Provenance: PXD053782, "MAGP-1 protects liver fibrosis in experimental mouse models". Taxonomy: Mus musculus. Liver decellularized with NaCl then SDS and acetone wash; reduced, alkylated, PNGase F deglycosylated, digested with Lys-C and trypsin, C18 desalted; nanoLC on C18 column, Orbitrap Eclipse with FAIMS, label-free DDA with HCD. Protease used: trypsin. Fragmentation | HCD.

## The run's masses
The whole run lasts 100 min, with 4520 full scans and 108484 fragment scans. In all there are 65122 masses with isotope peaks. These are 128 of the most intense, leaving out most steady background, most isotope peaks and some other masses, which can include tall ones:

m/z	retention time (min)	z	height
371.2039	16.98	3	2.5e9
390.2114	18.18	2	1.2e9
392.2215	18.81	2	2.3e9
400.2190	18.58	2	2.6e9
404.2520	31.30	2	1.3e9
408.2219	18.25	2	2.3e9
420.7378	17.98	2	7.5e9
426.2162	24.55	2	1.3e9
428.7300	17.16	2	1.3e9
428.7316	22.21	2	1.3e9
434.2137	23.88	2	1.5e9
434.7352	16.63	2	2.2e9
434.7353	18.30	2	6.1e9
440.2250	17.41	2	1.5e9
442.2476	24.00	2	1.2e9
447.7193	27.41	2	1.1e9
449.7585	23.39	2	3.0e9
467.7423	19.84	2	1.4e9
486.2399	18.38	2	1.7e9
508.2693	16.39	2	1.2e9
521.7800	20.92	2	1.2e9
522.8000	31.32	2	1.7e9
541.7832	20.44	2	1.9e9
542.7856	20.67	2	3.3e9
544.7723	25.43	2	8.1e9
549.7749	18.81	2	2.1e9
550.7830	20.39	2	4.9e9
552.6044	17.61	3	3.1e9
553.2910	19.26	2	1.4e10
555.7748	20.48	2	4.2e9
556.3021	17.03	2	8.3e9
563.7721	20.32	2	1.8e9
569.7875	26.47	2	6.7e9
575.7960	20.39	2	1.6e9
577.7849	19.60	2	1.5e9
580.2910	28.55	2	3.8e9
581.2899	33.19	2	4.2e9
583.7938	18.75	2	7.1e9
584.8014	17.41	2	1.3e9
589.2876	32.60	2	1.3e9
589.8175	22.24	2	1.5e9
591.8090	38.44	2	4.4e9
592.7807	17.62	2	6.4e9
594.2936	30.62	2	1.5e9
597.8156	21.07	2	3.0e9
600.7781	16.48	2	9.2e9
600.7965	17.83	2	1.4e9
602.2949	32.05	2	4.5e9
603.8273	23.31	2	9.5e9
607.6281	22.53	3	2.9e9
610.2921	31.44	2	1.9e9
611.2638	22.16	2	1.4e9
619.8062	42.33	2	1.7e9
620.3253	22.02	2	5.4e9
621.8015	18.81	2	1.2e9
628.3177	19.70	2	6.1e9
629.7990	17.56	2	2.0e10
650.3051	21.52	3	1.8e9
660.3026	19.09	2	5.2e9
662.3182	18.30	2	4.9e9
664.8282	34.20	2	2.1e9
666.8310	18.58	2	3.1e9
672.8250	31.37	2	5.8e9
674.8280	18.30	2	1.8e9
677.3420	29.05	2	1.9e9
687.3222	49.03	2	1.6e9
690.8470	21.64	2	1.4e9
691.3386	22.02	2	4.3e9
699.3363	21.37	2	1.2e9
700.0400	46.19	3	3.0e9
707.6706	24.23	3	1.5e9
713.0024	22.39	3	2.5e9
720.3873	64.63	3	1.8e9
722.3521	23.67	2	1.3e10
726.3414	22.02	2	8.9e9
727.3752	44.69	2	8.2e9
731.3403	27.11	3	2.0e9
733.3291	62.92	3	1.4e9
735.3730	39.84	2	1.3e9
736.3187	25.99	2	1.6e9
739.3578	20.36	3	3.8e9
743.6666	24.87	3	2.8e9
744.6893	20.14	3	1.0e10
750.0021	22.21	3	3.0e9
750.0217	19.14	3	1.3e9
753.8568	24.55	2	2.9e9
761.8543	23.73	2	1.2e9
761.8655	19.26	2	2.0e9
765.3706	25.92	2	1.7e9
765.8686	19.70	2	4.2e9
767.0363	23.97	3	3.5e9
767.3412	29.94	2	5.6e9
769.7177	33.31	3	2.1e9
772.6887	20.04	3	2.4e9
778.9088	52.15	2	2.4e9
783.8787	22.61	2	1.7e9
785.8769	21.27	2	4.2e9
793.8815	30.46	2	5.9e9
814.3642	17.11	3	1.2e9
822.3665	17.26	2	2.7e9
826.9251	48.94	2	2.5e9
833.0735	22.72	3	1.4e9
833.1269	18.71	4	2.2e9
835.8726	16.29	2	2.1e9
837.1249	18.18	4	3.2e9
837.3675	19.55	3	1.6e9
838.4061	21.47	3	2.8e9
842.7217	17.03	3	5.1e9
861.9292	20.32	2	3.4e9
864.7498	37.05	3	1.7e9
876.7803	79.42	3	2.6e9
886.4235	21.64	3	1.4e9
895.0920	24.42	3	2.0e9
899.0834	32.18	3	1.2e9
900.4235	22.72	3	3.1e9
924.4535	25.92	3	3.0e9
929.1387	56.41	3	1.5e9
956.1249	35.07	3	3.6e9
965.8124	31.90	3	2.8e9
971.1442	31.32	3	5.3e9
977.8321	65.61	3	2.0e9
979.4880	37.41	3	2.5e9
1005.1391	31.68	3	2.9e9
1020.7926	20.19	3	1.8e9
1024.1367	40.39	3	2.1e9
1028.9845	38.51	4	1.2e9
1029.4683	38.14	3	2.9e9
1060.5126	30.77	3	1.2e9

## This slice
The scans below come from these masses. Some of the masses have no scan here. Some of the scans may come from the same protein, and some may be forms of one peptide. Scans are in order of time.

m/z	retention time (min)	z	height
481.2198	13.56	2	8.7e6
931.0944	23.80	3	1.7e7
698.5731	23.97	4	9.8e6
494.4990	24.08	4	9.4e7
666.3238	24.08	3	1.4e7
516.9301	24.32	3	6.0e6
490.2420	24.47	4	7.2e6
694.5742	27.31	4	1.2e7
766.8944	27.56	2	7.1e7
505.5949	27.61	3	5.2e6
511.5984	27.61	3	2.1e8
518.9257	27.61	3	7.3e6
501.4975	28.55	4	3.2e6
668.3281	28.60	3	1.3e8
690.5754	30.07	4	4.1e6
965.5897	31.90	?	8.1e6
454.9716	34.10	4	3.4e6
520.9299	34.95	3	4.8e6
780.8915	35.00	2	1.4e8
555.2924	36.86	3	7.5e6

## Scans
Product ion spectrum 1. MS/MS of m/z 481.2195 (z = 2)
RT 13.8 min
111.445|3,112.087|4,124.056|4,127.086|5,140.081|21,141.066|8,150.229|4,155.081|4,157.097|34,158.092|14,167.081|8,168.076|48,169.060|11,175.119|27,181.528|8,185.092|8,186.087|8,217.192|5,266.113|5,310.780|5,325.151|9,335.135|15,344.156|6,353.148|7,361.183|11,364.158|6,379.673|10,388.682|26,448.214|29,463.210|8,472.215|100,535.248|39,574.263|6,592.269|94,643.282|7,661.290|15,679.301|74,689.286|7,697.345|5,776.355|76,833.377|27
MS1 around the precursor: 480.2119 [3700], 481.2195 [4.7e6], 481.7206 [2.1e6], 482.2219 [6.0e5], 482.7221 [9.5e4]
Possible identities:
#1 QGPSGSSGER [firm, 99%]
Peak labels: {"immonium R-NH3": 112.09, "int GP-CO": 127.09, "int GP": 155.08, "int PS-CO": 157.10, "a2": 158.09, "int PS-H2O": 167.08, "b2-H2O": 168.08, "b2-NH3": 169.06, "y1": 175.12, "int PS": 185.09, "b2": 186.09, "b3-NH3": 266.11, "y3-NH3": 344.16, "b4-NH3": 353.15, "y3": 361.18, "y8-H2O++": 379.67, "y8++": 388.68, "y4": 448.21, "precursor-H2O++": 472.22, "y5": 535.25, "y6-H2O": 574.26, "y6": 592.27, "y7-H2O": 661.29, "y7": 679.30, "y8": 776.36, "y9": 833.38}

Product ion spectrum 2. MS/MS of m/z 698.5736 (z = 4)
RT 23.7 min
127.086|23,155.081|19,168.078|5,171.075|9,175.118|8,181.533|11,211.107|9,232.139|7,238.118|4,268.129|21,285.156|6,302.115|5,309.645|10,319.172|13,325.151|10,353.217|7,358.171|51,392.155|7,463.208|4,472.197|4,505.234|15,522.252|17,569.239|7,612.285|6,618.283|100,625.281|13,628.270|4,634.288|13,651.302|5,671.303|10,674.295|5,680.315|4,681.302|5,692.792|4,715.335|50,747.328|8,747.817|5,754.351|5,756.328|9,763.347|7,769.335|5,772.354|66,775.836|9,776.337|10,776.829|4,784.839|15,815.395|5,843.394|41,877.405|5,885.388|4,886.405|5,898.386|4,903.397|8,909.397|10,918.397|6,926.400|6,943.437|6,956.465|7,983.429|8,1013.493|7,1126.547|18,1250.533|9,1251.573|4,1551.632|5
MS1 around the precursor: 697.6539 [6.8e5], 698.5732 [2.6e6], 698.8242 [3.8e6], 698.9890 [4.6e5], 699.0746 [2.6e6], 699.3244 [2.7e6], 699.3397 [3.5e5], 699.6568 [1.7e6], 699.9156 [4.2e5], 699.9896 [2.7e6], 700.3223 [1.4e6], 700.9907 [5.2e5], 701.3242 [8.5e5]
Possible identities:
#1 QGPSGSSGERGPP(ox)GPM(ox)GPP(ox)GLAGPP(ox)GESGR [tentative, 40%]
#2 QGPSGSSGERGPP(ox)GP(ox)MGPP(ox)GLAGPP(ox)GESGR [speculative, 25%]
Localization is not certain.
Peak labels (top candidate): {"int GP-CO": 127.09, "int GP": 155.08, "b2-H2O": 168.08, "int P(ox)G": 171.08, "y1": 175.12, "int PP(ox)": 211.11, "y2": 232.14, "int GPP(ox)": 268.13, "int GPM(ox)": 302.12, "y6++": 309.65, "y3": 319.17, "int GPP(ox)G": 325.15, "y7++": 358.17, "b10-H2O++": 463.21, "y5": 505.23, "int PP(ox)GPM(ox)G": 569.24, "y6": 618.28, "b14-H2O++": 625.28, "b14++": 634.29, "b15-NH3++": 674.30, "y7": 715.34, "b16-H2O++": 747.33, "b16-NH3++": 747.82, "y8-H2O": 754.35, "b16++": 756.33, "y8": 772.35, "b17-H2O++": 775.84, "b17-H2O++ M+1": 776.34, "b17++": 784.84, "y9": 843.39, "b20-H2O++": 909.40, "b20++": 918.40, "b10-NH3": 926.40, "y10": 956.47, "y11": 1013.49, "y12": 1126.55, "b14-NH3": 1250.53, "b17-NH3": 1551.63}

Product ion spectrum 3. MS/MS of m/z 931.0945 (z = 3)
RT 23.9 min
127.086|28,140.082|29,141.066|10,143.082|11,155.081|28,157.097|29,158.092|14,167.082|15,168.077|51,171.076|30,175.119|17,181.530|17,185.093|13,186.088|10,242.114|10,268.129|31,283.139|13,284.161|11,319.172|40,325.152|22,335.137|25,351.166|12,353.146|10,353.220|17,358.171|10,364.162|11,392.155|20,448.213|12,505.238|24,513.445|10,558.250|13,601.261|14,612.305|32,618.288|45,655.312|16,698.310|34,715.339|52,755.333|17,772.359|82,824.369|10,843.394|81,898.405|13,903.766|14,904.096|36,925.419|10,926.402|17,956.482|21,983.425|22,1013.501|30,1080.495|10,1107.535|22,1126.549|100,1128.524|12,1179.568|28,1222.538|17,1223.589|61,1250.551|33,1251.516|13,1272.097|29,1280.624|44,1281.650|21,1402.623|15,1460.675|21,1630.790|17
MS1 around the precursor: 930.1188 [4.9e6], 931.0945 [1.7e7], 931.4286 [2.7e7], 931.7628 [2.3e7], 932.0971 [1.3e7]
Possible identities:
#1 QGPSGSSGERGPP(ox)GP(ox)MGPP(ox)GLAGPP(ox)GESGR [speculative, 30%]
#2 QGPSGSSGERGPP(ox)GPM(ox)GPP(ox)GLAGPP(ox)GESGR [speculative, 20%]
#3 QGPSGSSGERGP(ox)P(ox)GPMGPP(ox)GLAGPP(ox)GESGR [speculative, 15%]
Localization is not certain.
Peak labels (top candidate): {"int GP-CO": 127.09, "int P(ox)G-CO": 143.08, "int GP": 155.08, "int PS-CO": 157.10, "a2": 158.09, "int PS-H2O": 167.08, "b2-H2O": 168.08, "int P(ox)G": 171.08, "y1": 175.12, "int PS": 185.09, "b2": 186.09, "int GPS": 242.11, "int GPP(ox)": 268.13, "b3": 283.14, "int P(ox)GL": 284.16, "y3": 319.17, "int GPP(ox)G": 325.15, "b4-NH3": 353.15, "y7++": 358.17, "y4": 448.21, "y5": 505.24, "b7": 601.26, "y13++": 612.31, "y6": 618.29, "y7-NH3": 698.31, "y7": 715.34, "y8-NH3": 755.33, "y8": 772.36, "b18-H2O++": 824.37, "y9": 843.39, "precursor-NH3+++": 925.42, "b10-NH3": 926.40, "y10": 956.48, "b11-NH3": 983.43, "y11": 1013.50, "y12": 1126.55, "y13": 1223.59, "b14-NH3": 1250.55, "y14": 1280.62}

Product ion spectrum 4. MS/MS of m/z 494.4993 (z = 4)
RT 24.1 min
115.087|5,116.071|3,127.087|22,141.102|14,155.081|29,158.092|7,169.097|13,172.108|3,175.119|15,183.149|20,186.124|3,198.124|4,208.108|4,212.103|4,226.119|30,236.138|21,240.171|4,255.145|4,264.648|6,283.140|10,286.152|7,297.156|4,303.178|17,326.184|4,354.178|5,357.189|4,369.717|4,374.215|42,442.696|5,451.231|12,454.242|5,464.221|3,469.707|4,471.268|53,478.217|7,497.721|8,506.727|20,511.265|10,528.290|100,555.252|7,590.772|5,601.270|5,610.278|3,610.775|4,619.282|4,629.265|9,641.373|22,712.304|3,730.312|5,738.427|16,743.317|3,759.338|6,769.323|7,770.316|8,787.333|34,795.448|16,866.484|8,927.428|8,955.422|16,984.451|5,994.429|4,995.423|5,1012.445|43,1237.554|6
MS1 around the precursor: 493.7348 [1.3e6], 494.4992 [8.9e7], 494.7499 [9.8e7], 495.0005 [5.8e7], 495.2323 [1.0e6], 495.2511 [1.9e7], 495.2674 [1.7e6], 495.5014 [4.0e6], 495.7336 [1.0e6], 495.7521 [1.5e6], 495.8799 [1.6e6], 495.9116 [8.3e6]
Possible identities:
#1 NGDRGETGPAGPAGPIGPAGAR [firm, 99%]
Peak labels: {"int GP-CO": 127.09, "int PA-CO": 141.10, "int GP": 155.08, "y1-NH3": 158.09, "int PA": 169.10, "y1": 175.12, "int GPA": 226.12, "y5++": 236.14, "y6++": 264.65, "int GPAG": 283.14, "y3-NH3": 286.15, "int AGPA": 297.16, "y3": 303.18, "y4-NH3": 357.19, "y8++": 369.72, "y4": 374.22, "b9++": 442.70, "int PAGPAG": 451.23, "y5-NH3": 454.24, "b10-NH3++": 469.71, "y5": 471.27, "b10++": 478.22, "b11-H2O++": 497.72, "b11++": 506.73, "y6-NH3": 511.27, "y6": 528.29, "b12++": 555.25, "b13++": 590.77, "a6": 601.27, "b14-H2O++": 610.28, "b14-H2O++ M+1": 610.78, "b14++": 619.28, "b6": 629.27, "y7": 641.37, "b7-H2O": 712.30, "b7": 730.31, "y8": 738.43, "a8": 759.34, "b8-H2O": 769.32, "b8": 787.33, "y9": 795.45, "y10": 866.48, "a10": 927.43, "b10": 955.42, "a11": 984.45, "b11-H2O": 994.43, "b11-NH3": 995.42, "b11": 1012.45, "b14": 1237.55}

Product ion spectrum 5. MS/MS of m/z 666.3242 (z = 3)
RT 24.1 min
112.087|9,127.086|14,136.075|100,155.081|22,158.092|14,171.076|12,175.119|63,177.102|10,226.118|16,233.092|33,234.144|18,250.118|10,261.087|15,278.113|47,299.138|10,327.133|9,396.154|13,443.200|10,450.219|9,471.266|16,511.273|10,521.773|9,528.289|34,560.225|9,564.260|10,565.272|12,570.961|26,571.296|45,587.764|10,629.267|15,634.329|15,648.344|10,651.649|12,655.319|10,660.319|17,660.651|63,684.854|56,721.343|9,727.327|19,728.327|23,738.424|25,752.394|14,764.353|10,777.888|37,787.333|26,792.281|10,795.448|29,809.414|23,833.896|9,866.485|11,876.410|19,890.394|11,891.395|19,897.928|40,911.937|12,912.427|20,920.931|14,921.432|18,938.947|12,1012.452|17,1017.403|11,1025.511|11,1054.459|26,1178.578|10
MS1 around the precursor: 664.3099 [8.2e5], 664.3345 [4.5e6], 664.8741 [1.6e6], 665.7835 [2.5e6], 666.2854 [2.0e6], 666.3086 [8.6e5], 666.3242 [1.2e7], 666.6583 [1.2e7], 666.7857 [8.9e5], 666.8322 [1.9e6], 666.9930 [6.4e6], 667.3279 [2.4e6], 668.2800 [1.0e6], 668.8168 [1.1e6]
Possible identities: no peptide assigned

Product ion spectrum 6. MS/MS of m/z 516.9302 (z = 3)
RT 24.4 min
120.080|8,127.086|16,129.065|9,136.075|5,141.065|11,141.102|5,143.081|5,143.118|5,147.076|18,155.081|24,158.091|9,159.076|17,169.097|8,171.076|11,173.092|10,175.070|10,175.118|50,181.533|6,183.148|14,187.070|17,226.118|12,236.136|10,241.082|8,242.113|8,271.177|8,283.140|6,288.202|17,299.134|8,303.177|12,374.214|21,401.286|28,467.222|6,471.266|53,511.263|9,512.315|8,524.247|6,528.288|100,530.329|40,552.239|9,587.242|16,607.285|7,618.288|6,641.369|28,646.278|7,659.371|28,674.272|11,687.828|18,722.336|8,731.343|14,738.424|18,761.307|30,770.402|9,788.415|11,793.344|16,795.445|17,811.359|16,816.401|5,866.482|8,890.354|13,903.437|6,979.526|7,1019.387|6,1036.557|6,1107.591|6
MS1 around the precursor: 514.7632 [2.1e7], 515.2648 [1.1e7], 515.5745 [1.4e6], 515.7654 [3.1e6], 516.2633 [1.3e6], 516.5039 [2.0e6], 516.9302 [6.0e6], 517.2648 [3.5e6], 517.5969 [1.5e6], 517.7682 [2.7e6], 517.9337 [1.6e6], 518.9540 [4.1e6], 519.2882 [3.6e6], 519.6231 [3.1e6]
Against scan 4, this peptide measures about 426.20 Da lighter. The peaks in common include scan 4's y4, y5, y5++, y6, y7, y8, y9 and y10. Shifted by that mass: that scan's b14 to 811.36 (b10 here).
Possible identities:
#1 GETGPAGP(ox)AGPIGPAGAR [good, 90%]
Peak labels: {"int GP-CO": 127.09, "int AG": 129.07, "int PA-CO": 141.10, "int GP(ox)-CO": 143.08, "int GP": 155.08, "y1-NH3": 158.09, "a2": 159.08, "int PA": 169.10, "int GP(ox)": 171.08, "y1": 175.12, "b2": 187.07, "int GPA": 226.12, "y5++": 236.14, "int AGP(ox)": 242.11, "int GPAG": 283.14, "int GP(ox)AG": 299.13, "y3": 303.18, "y4": 374.21, "int PAGP(ox)AG": 467.22, "y5": 471.27, "y6": 528.29, "b7-H2O": 552.24, "y7": 641.37, "y8": 738.42, "b10-H2O": 793.34, "y9": 795.45, "b10": 811.36, "y10": 866.48, "y11": 979.53, "y12": 1036.56, "y13": 1107.59}

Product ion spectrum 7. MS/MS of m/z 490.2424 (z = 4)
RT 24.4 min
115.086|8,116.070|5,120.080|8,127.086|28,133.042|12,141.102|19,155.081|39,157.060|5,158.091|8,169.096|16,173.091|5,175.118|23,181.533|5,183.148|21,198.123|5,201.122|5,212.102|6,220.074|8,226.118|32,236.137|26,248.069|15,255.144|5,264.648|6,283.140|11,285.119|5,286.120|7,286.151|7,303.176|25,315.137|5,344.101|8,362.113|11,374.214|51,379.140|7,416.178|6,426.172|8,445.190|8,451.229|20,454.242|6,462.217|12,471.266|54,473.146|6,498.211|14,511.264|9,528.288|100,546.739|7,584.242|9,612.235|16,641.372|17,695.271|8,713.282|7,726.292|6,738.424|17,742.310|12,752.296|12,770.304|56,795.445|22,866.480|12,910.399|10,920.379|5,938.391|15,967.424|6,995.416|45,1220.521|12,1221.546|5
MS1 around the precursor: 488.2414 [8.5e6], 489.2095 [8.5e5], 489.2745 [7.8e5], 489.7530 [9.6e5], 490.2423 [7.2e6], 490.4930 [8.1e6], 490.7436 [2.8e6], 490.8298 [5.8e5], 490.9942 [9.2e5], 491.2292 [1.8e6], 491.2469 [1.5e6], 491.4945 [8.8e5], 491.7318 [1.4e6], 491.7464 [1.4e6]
Relative to scan 4, the neutral mass is about 17.03 Da lighter. The peaks in common include scan 4's y5, y5++, y6, y6++, y7, y8, y9 and y10. Shifted by that mass: scan 4's b6 to 612.24, b7 to 713.28, b8 to 770.30, b10 to 938.39, b11 to 995.42.
Possible identities:
#1 N(-nh3)GDRGETGPAGPAGPIGPAGAR [fair, 70%]
Peak labels: {"int GP-CO": 127.09, "int PA-CO": 141.10, "int GP": 155.08, "y1-NH3": 158.09, "int PA": 169.10, "y1": 175.12, "int GPA": 226.12, "y5++": 236.14, "y6++": 264.65, "int GPAG": 283.14, "y3-NH3": 286.15, "y3": 303.18, "y4": 374.21, "b4": 426.17, "int PAGPAG": 451.23, "y5-NH3": 454.24, "y5": 471.27, "b11++": 498.21, "y6-NH3": 511.26, "y6": 528.29, "b12++": 546.74, "a6": 584.24, "b6": 612.24, "y7": 641.37, "b7-H2O": 695.27, "b7": 713.28, "y8": 738.42, "a8": 742.31, "b8-H2O": 752.30, "b8": 770.30, "y9": 795.45, "y10": 866.48, "a10": 910.40, "b10-H2O": 920.38, "b10": 938.39, "a11": 967.42, "b11": 995.42, "b14": 1220.52}

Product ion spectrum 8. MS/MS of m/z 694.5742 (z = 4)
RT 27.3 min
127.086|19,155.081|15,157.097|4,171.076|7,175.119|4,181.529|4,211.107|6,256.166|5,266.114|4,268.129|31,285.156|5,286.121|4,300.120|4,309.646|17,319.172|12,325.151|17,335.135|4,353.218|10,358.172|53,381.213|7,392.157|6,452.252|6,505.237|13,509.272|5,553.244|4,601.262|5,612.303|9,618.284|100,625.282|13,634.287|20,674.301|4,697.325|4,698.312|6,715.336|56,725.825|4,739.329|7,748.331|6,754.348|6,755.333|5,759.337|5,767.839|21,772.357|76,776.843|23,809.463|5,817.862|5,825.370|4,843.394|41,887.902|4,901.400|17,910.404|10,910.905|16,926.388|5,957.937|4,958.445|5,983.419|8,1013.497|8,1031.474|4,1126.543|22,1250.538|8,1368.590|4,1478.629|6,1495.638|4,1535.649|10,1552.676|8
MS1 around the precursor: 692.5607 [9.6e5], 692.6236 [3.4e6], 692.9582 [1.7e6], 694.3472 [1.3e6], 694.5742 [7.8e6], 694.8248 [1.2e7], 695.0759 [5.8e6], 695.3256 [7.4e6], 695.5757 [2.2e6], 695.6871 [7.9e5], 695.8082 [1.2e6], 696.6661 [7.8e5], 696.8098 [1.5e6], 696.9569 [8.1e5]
Possible identities:
#1 QGPSGSSGERGPP(ox)GPMGPP(ox)GLAGPP(ox)GESGR [speculative, 35%]
Peak labels: {"int GP-CO": 127.09, "int GP": 155.08, "int P(ox)G": 171.08, "y1": 175.12, "int PP(ox)": 211.11, "b3-NH3": 266.11, "int GPP(ox)": 268.13, "int GPM": 286.12, "int P(ox)GE": 300.12, "y6++": 309.65, "y3": 319.17, "int GPP(ox)G": 325.15, "y7++": 358.17, "int PP(ox)GL": 381.21, "int PP(ox)GLA": 452.25, "y5": 505.24, "int PP(ox)GLAG": 509.27, "int PP(ox)GPMG": 553.24, "b7": 601.26, "y13++": 612.30, "y6": 618.28, "b14-H2O++": 625.28, "b14++": 634.29, "b15-NH3++": 674.30, "y7-H2O": 697.33, "y7-NH3": 698.31, "y7": 715.34, "b16-H2O++": 739.33, "b16++": 748.33, "y8-H2O": 754.35, "y8-NH3": 755.33, "b17-H2O++": 767.84, "y8": 772.36, "b17++": 776.84, "b18++": 825.37, "y9": 843.39, "b20-H2O++": 901.40, "b20++": 910.40, "b20++ M+1": 910.91, "b10-NH3": 926.39, "b21-H2O++": 957.94, "b21-H2O++ M+1": 958.45, "b11-NH3": 983.42, "y11": 1013.50, "y12": 1126.54, "b14-NH3": 1250.54, "b16-NH3": 1478.63, "b17-NH3": 1535.65, "b17": 1552.68}

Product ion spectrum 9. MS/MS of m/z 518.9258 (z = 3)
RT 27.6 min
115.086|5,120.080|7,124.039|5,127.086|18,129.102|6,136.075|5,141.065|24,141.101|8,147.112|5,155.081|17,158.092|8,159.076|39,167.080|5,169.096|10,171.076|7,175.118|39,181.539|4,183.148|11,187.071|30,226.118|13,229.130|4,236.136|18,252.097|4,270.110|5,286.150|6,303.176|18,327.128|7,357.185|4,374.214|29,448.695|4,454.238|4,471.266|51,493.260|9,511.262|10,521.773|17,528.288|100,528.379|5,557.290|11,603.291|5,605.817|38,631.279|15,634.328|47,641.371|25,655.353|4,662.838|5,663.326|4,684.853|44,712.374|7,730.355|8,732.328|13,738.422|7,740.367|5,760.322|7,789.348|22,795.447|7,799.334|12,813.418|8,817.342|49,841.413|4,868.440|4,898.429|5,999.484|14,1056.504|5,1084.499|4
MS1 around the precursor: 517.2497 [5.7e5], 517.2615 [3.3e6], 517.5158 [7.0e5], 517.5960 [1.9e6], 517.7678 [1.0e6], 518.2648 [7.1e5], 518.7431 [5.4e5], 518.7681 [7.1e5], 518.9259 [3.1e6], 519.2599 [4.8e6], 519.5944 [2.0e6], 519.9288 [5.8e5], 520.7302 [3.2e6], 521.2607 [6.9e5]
Possible identities: not identified

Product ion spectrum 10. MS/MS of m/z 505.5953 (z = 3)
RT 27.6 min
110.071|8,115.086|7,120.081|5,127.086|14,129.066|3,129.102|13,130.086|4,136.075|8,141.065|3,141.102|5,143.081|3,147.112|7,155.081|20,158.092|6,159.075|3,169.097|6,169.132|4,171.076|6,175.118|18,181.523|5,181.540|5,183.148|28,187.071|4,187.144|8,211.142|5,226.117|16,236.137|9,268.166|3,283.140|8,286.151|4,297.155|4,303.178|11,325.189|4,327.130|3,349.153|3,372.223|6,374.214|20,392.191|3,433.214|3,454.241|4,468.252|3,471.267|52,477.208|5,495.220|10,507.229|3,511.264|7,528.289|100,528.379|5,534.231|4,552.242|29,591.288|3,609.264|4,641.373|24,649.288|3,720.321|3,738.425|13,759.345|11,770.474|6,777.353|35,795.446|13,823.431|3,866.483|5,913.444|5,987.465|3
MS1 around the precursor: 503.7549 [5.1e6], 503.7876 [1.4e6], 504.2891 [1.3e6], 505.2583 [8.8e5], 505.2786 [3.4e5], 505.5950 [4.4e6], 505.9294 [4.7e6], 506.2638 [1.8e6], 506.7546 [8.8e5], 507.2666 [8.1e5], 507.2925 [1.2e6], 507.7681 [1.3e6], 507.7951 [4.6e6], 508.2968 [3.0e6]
Against scan 6, this peptide measures about 34.00 Da lighter. Recurring here: scan 6's y4, y5, y5++, y6, y7, y8, y9 and y10. Moved by the same mass: scan 6's b10 to 777.35.
Possible identities:
#1 GET(-h2o)GPAGPAGPIGPAGAR [fair, 80%]
Peak labels: {"int GP-CO": 127.09, "int AG": 129.07, "int T(-h2o)G": 141.07, "int PA-CO": 141.10, "int GP": 155.08, "y1-NH3": 158.09, "a2": 159.08, "int PA": 169.10, "y1": 175.12, "int PI-CO": 183.15, "b2": 187.07, "int PI": 211.14, "int GPA": 226.12, "y5++": 236.14, "int GPI": 268.17, "int GPAG": 283.14, "y3-NH3": 286.15, "int AGPA": 297.16, "y3": 303.18, "int GPIG": 325.19, "b4": 327.13, "y4": 374.21, "y5-NH3": 454.24, "y5": 471.27, "b6-H2O": 477.21, "b6": 495.22, "y6-NH3": 511.26, "y6": 528.29, "b7-H2O": 534.23, "b7": 552.24, "y7": 641.37, "b8": 649.29, "y8": 738.43, "b10-H2O": 759.35, "b10": 777.35, "y9": 795.45, "y10": 866.48}

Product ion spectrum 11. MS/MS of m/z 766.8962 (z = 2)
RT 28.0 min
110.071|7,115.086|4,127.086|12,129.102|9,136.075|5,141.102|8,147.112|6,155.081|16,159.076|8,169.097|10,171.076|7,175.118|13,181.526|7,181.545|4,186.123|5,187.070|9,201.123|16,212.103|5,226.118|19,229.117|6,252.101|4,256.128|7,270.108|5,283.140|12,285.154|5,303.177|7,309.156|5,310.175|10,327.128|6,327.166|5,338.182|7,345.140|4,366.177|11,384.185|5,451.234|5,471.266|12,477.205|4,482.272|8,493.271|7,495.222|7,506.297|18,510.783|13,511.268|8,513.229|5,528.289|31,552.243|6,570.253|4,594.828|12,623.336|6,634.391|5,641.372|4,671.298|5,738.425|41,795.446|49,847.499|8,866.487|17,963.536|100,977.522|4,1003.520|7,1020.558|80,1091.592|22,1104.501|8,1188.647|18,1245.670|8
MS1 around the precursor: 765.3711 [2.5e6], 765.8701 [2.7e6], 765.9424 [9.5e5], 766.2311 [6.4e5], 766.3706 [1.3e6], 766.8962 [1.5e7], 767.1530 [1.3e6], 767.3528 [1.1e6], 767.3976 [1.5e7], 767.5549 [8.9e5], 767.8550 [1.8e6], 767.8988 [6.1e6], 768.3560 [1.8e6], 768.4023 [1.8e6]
Compared with scan 6, this peptide measures about 15.99 Da lighter. Shared peaks include scan 6's y1, y3, y5, y6, y7, y8, y9 and y10. Moved by the same mass: scan 6's y11 to 963.54, y12 to 1020.56, y13 to 1091.59.
Possible identities:
#1 GETGPAGPAGPIGPAGAR [firm, 99%]
Peak labels: {"int GP-CO": 127.09, "int PA-CO": 141.10, "int GP": 155.08, "a2": 159.08, "int PA": 169.10, "y1": 175.12, "b2": 187.07, "int GPA": 226.12, "int TGP": 256.13, "b3-H2O": 270.11, "int GPAG": 283.14, "y3": 303.18, "b4-H2O": 327.13, "int TGPA": 327.17, "b4": 345.14, "y5": 471.27, "y11++": 482.27, "b6-H2O": 495.22, "y12++": 510.78, "b6": 513.23, "y6": 528.29, "b7-H2O": 552.24, "b7": 570.25, "y14++": 594.83, "y15++": 623.34, "y7": 641.37, "y8": 738.43, "y9": 795.45, "y10": 866.49, "y11": 963.54, "y12": 1020.56, "y13": 1091.59, "y14": 1188.65, "y15": 1245.67}

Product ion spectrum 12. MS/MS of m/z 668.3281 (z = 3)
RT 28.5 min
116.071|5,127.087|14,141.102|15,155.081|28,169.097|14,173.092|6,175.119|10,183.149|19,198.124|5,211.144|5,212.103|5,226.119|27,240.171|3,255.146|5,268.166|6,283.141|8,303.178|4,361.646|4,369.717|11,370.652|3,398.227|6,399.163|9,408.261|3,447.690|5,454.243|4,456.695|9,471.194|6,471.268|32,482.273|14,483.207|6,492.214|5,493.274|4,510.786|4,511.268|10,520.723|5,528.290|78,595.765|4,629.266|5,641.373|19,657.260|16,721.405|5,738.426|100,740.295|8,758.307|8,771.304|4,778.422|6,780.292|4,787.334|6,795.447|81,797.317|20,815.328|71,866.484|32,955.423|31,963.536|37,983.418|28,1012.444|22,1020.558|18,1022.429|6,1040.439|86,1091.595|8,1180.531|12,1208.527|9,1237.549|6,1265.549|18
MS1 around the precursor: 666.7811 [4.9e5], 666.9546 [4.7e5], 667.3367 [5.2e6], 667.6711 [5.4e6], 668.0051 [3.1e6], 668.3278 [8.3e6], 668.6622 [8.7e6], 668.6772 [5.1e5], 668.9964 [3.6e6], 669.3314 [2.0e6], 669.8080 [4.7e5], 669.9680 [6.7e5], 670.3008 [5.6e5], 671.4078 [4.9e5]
Compared with scan 4, the neutral mass is about 27.99 Da heavier. Recurring here: scan 4's y3, y5, y6, y7, y8, y8++, y9 and y10. Moved by the same mass, divided by the ion's charge: scan 4's b6 to 657.26, b7 to 758.31, b8 to 815.33, b9++ to 456.70, b10 to 983.42.
Possible identities:
#1 (fo)-NGDRGETGPAGPAGPIGPAGAR [good, 85%]
Peak labels: {"int GP-CO": 127.09, "int PA-CO": 141.10, "int GP": 155.08, "int PA": 169.10, "y1": 175.12, "int PI-CO": 183.15, "int PI": 211.14, "int GPA": 226.12, "int GPI": 268.17, "int GPAG": 283.14, "y3": 303.18, "y8++": 369.72, "b7-H2O++": 370.65, "y9++": 398.23, "b8-H2O++": 399.16, "b9-H2O++": 447.69, "y5-NH3": 454.24, "b9++": 456.70, "b4": 471.19, "y5": 471.27, "y11++": 482.27, "b10-H2O++": 483.21, "b10++": 492.21, "int PAGPIG": 493.27, "y12++": 510.79, "y6-NH3": 511.27, "b11++": 520.72, "y6": 528.29, "b13-H2O++": 595.77, "a6": 629.27, "y7": 641.37, "b6": 657.26, "y8-NH3": 721.41, "y8": 738.43, "b7-H2O": 740.30, "b7": 758.31, "y9-NH3": 778.42, "a8": 787.33, "y9": 795.45, "b8-H2O": 797.32, "b8": 815.33, "y10": 866.48, "a10": 955.42, "y11": 963.54, "b10": 983.42, "a11": 1012.44, "y12": 1020.56, "b11-H2O": 1022.43, "b11": 1040.44, "y13": 1091.60, "a13": 1180.53, "b13": 1208.53, "a14": 1237.55, "b14": 1265.55}

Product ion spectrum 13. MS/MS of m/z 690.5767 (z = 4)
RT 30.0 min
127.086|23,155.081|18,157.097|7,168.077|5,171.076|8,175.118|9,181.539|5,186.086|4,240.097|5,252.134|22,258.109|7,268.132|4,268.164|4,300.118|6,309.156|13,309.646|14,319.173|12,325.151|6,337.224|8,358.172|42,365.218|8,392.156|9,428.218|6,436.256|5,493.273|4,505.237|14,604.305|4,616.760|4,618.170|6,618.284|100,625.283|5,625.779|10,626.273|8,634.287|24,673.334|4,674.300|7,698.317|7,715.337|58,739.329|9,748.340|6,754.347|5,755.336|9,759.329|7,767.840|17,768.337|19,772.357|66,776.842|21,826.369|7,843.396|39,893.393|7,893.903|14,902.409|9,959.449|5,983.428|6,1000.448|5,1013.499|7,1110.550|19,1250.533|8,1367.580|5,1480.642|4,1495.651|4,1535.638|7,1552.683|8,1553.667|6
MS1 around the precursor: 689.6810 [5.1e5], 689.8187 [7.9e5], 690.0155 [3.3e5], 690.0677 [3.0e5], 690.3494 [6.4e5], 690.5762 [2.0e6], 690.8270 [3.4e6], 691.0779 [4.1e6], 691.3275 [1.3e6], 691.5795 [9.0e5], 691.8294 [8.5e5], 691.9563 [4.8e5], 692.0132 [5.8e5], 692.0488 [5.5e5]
Possible identities:
#1 QGPSGSSGERGPP(ox)GPMGPPGLAGPP(ox)GESGR [fair, 70%]
Peak labels: {"int GP-CO": 127.09, "int GP": 155.08, "b2-H2O": 168.08, "int P(ox)G": 171.08, "y1": 175.12, "b2": 186.09, "int GPP": 252.13, "int GPP(ox)": 268.13, "int PGL": 268.16, "int P(ox)GE": 300.12, "int GPPG": 309.16, "y6++": 309.65, "y3": 319.17, "int GPP(ox)G": 325.15, "y7++": 358.17, "int PPGL": 365.22, "int PPGLA": 436.26, "int PPGLAG": 493.27, "y5": 505.24, "y13++": 604.31, "y6": 618.28, "b14-H2O++": 625.28, "b14-NH3++": 625.78, "b14++": 634.29, "b15-NH3++": 674.30, "y7-NH3": 698.32, "y7": 715.34, "b16-H2O++": 739.33, "b16++": 748.34, "y8-H2O": 754.35, "y8-NH3": 755.34, "b17-H2O++": 767.84, "b17-NH3++": 768.34, "y8": 772.36, "b17++": 776.84, "y9-NH3": 826.37, "y9": 843.40, "b20-H2O++": 893.39, "b20-NH3++": 893.90, "b20++": 902.41, "b11-NH3": 983.43, "b11": 1000.45, "y11": 1013.50, "y12": 1110.55, "b14-NH3": 1250.53, "b16": 1495.65, "b17-NH3": 1535.64, "b17": 1552.68}

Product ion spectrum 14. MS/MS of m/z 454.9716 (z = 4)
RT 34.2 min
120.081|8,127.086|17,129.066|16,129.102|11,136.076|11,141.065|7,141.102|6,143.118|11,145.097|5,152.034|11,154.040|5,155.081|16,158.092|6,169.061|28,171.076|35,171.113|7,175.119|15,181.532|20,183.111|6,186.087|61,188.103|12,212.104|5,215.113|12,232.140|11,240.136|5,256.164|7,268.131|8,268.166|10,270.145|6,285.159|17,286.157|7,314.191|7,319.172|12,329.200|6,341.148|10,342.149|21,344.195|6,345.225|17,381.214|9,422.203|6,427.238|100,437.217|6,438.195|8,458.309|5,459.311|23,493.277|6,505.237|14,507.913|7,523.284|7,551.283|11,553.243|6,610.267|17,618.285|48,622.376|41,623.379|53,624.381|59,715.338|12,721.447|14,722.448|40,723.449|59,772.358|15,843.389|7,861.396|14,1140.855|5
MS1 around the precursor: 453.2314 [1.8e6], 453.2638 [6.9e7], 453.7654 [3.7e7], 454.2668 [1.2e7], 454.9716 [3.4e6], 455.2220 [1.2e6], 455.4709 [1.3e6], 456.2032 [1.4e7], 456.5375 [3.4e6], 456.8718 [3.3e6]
Possible identities:
#1 GPP(ox)GPMGPPGLAGPP(ox)GESGR [tentative, 60%]
#2 GPPGPM(ox)GPPGLAGPP(ox)GESGR [speculative, 5%]
Localization is not certain.
Peak labels (top candidate): {"a2": 127.09, "b2": 155.08, "y1-NH3": 158.09, "y1": 175.12, "y2-NH3": 215.11, "y2": 232.14, "a3": 240.14, "b3": 268.13, "int PGL": 268.17, "y3": 319.17, "b5": 422.20, "int PPGLAG": 493.28, "y5": 505.24, "b6": 553.24, "b7": 610.27, "y6": 618.29, "y7": 715.34, "y8": 772.36, "y9": 843.39, "b10": 861.40}

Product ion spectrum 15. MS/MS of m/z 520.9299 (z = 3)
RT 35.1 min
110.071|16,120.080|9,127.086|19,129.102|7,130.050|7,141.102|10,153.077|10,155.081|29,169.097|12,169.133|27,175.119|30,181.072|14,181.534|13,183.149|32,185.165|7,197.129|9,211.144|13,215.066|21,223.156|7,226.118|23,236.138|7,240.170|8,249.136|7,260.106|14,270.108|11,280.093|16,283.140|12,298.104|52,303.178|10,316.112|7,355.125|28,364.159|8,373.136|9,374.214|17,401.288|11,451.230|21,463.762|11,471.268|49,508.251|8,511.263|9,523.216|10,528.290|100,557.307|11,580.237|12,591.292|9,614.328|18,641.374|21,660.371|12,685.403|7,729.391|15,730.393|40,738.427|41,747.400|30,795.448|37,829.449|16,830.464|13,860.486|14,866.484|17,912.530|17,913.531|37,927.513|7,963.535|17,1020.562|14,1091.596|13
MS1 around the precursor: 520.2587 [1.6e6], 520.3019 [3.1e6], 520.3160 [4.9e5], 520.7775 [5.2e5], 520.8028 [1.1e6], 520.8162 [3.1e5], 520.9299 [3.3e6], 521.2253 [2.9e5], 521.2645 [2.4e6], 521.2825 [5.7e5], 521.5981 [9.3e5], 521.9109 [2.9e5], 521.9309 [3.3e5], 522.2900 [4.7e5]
Compared with scan 11, this peptide measures about 27.99 Da heavier. The peaks in common include scan 11's y6, y7, y8, y9, y10, y11, y12 and y13. Shifted by that mass: scan 11's b2 to 215.07, b4 to 373.14.
Possible identities:
#1 (fo)-GETGPAGPAGPIGPAGAR [good, 85%]
Peak labels: {"int GP-CO": 127.09, "int PA-CO": 141.10, "int GP": 155.08, "int PA": 169.10, "y1": 175.12, "int PI-CO": 183.15, "int PI": 211.14, "b2": 215.07, "int GPA": 226.12, "y5++": 236.14, "int GPAG": 283.14, "b3-H2O": 298.10, "y3": 303.18, "b3": 316.11, "b4-H2O": 355.13, "b4": 373.14, "y4": 374.21, "int PAGPAG": 451.23, "y5": 471.27, "y6-NH3": 511.26, "b6-H2O": 523.22, "y6": 528.29, "b7-H2O": 580.24, "y7": 641.37, "y8": 738.43, "y9": 795.45, "y10": 866.48, "y11": 963.54, "y12": 1020.56, "y13": 1091.60}

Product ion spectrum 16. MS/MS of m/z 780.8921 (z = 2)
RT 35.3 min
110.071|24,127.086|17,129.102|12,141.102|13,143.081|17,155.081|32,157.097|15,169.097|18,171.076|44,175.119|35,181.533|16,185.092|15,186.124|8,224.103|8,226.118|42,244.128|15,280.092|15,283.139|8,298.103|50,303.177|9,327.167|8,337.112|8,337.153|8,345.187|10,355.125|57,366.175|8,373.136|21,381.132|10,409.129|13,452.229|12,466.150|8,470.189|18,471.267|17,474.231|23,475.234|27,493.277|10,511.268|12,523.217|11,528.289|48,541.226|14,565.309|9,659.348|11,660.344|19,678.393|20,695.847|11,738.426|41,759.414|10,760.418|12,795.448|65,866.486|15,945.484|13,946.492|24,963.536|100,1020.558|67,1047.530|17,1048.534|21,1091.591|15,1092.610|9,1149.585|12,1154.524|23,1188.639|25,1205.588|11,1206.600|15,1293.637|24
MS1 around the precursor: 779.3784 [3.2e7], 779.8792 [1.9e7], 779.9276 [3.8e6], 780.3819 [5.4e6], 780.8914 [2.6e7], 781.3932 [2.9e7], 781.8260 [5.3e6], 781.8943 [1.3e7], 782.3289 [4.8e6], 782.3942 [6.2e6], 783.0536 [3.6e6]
Same neutral mass as scan 15, in a different charge state and at about the same time. Recurring here: that scan's y5, y6, y8, y9, y10, y11, y12 and y13.
Possible identities:
#1 (fo)-GETGPAGPAGPIGPAGAR [good, 85%]
Peak labels: {"int GP-CO": 127.09, "int PA-CO": 141.10, "int GP": 155.08, "int PA": 169.10, "y1": 175.12, "int GPA": 226.12, "int GPAG": 283.14, "b3-H2O": 298.10, "y3": 303.18, "int TGPA": 327.17, "b4-H2O": 355.13, "b4": 373.14, "b5": 470.19, "y5": 471.27, "int PAGPIG": 493.28, "b6-H2O": 523.22, "y6": 528.29, "b6": 541.23, "y8": 738.43, "y9": 795.45, "y10": 866.49, "y11": 963.54, "y12": 1020.56, "y13": 1091.59, "y14": 1188.64}

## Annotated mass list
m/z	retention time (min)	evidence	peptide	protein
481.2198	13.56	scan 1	QGPSGSSGER	Col1a1
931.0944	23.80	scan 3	QGPSGSSGERGPP(ox)GP(ox)MGPP(ox)GLAGPP(ox)GESGR (only a guess)	Col1a1, if the peptide is right
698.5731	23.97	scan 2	QGPSGSSGERGPP(ox)GPM(ox)GPP(ox)GLAGPP(ox)GESGR (only a guess)	Col1a1, if the peptide is right
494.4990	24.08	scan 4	NGDRGETGPAGPAGPIGPAGAR	Col1a1
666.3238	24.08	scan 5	unknown	-
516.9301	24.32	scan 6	GETGPAGP(ox)AGPIGPAGAR	Col1a1
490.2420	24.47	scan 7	N(-nh3)GDRGETGPAGPAGPIGPAGAR (uncertain)	Col1a1, if the peptide is right
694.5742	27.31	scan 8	QGPSGSSGERGPP(ox)GPMGPP(ox)GLAGPP(ox)GESGR (only a guess)	Col1a1, if the peptide is right
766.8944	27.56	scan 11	GETGPAGPAGPIGPAGAR	Col1a1
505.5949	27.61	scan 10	GET(-h2o)GPAGPAGPIGPAGAR (uncertain)	Col1a1, if the peptide is right
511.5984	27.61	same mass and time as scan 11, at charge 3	GETGPAGPAGPIGPAGAR	Col1a1
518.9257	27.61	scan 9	unknown	-
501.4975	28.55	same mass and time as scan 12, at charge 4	(fo)-NGDRGETGPAGPAGPIGPAGAR	Col1a1
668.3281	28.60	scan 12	(fo)-NGDRGETGPAGPAGPIGPAGAR	Col1a1
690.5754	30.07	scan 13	QGPSGSSGERGPP(ox)GPMGPPGLAGPP(ox)GESGR (uncertain)	Col1a1, if the peptide is right
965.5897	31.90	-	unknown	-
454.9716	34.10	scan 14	GPP(ox)GPMGPPGLAGPP(ox)GESGR (uncertain)	Col1a1, if the peptide is right
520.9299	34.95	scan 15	(fo)-GETGPAGPAGPIGPAGAR	Col1a1
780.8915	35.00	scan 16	(fo)-GETGPAGPAGPIGPAGAR	Col1a1
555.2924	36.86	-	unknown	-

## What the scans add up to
- Scans 1, 4, 6, 11, 12, 15 and 16: 3 peptides of Collagen alpha-1(I) chain (Col1a1, P11087). These scans cover residues 974-983 and 1052-1073 of its 1453 residues. Scans 2, 3, 7, 8, 10, 13 and 14 may belong here too.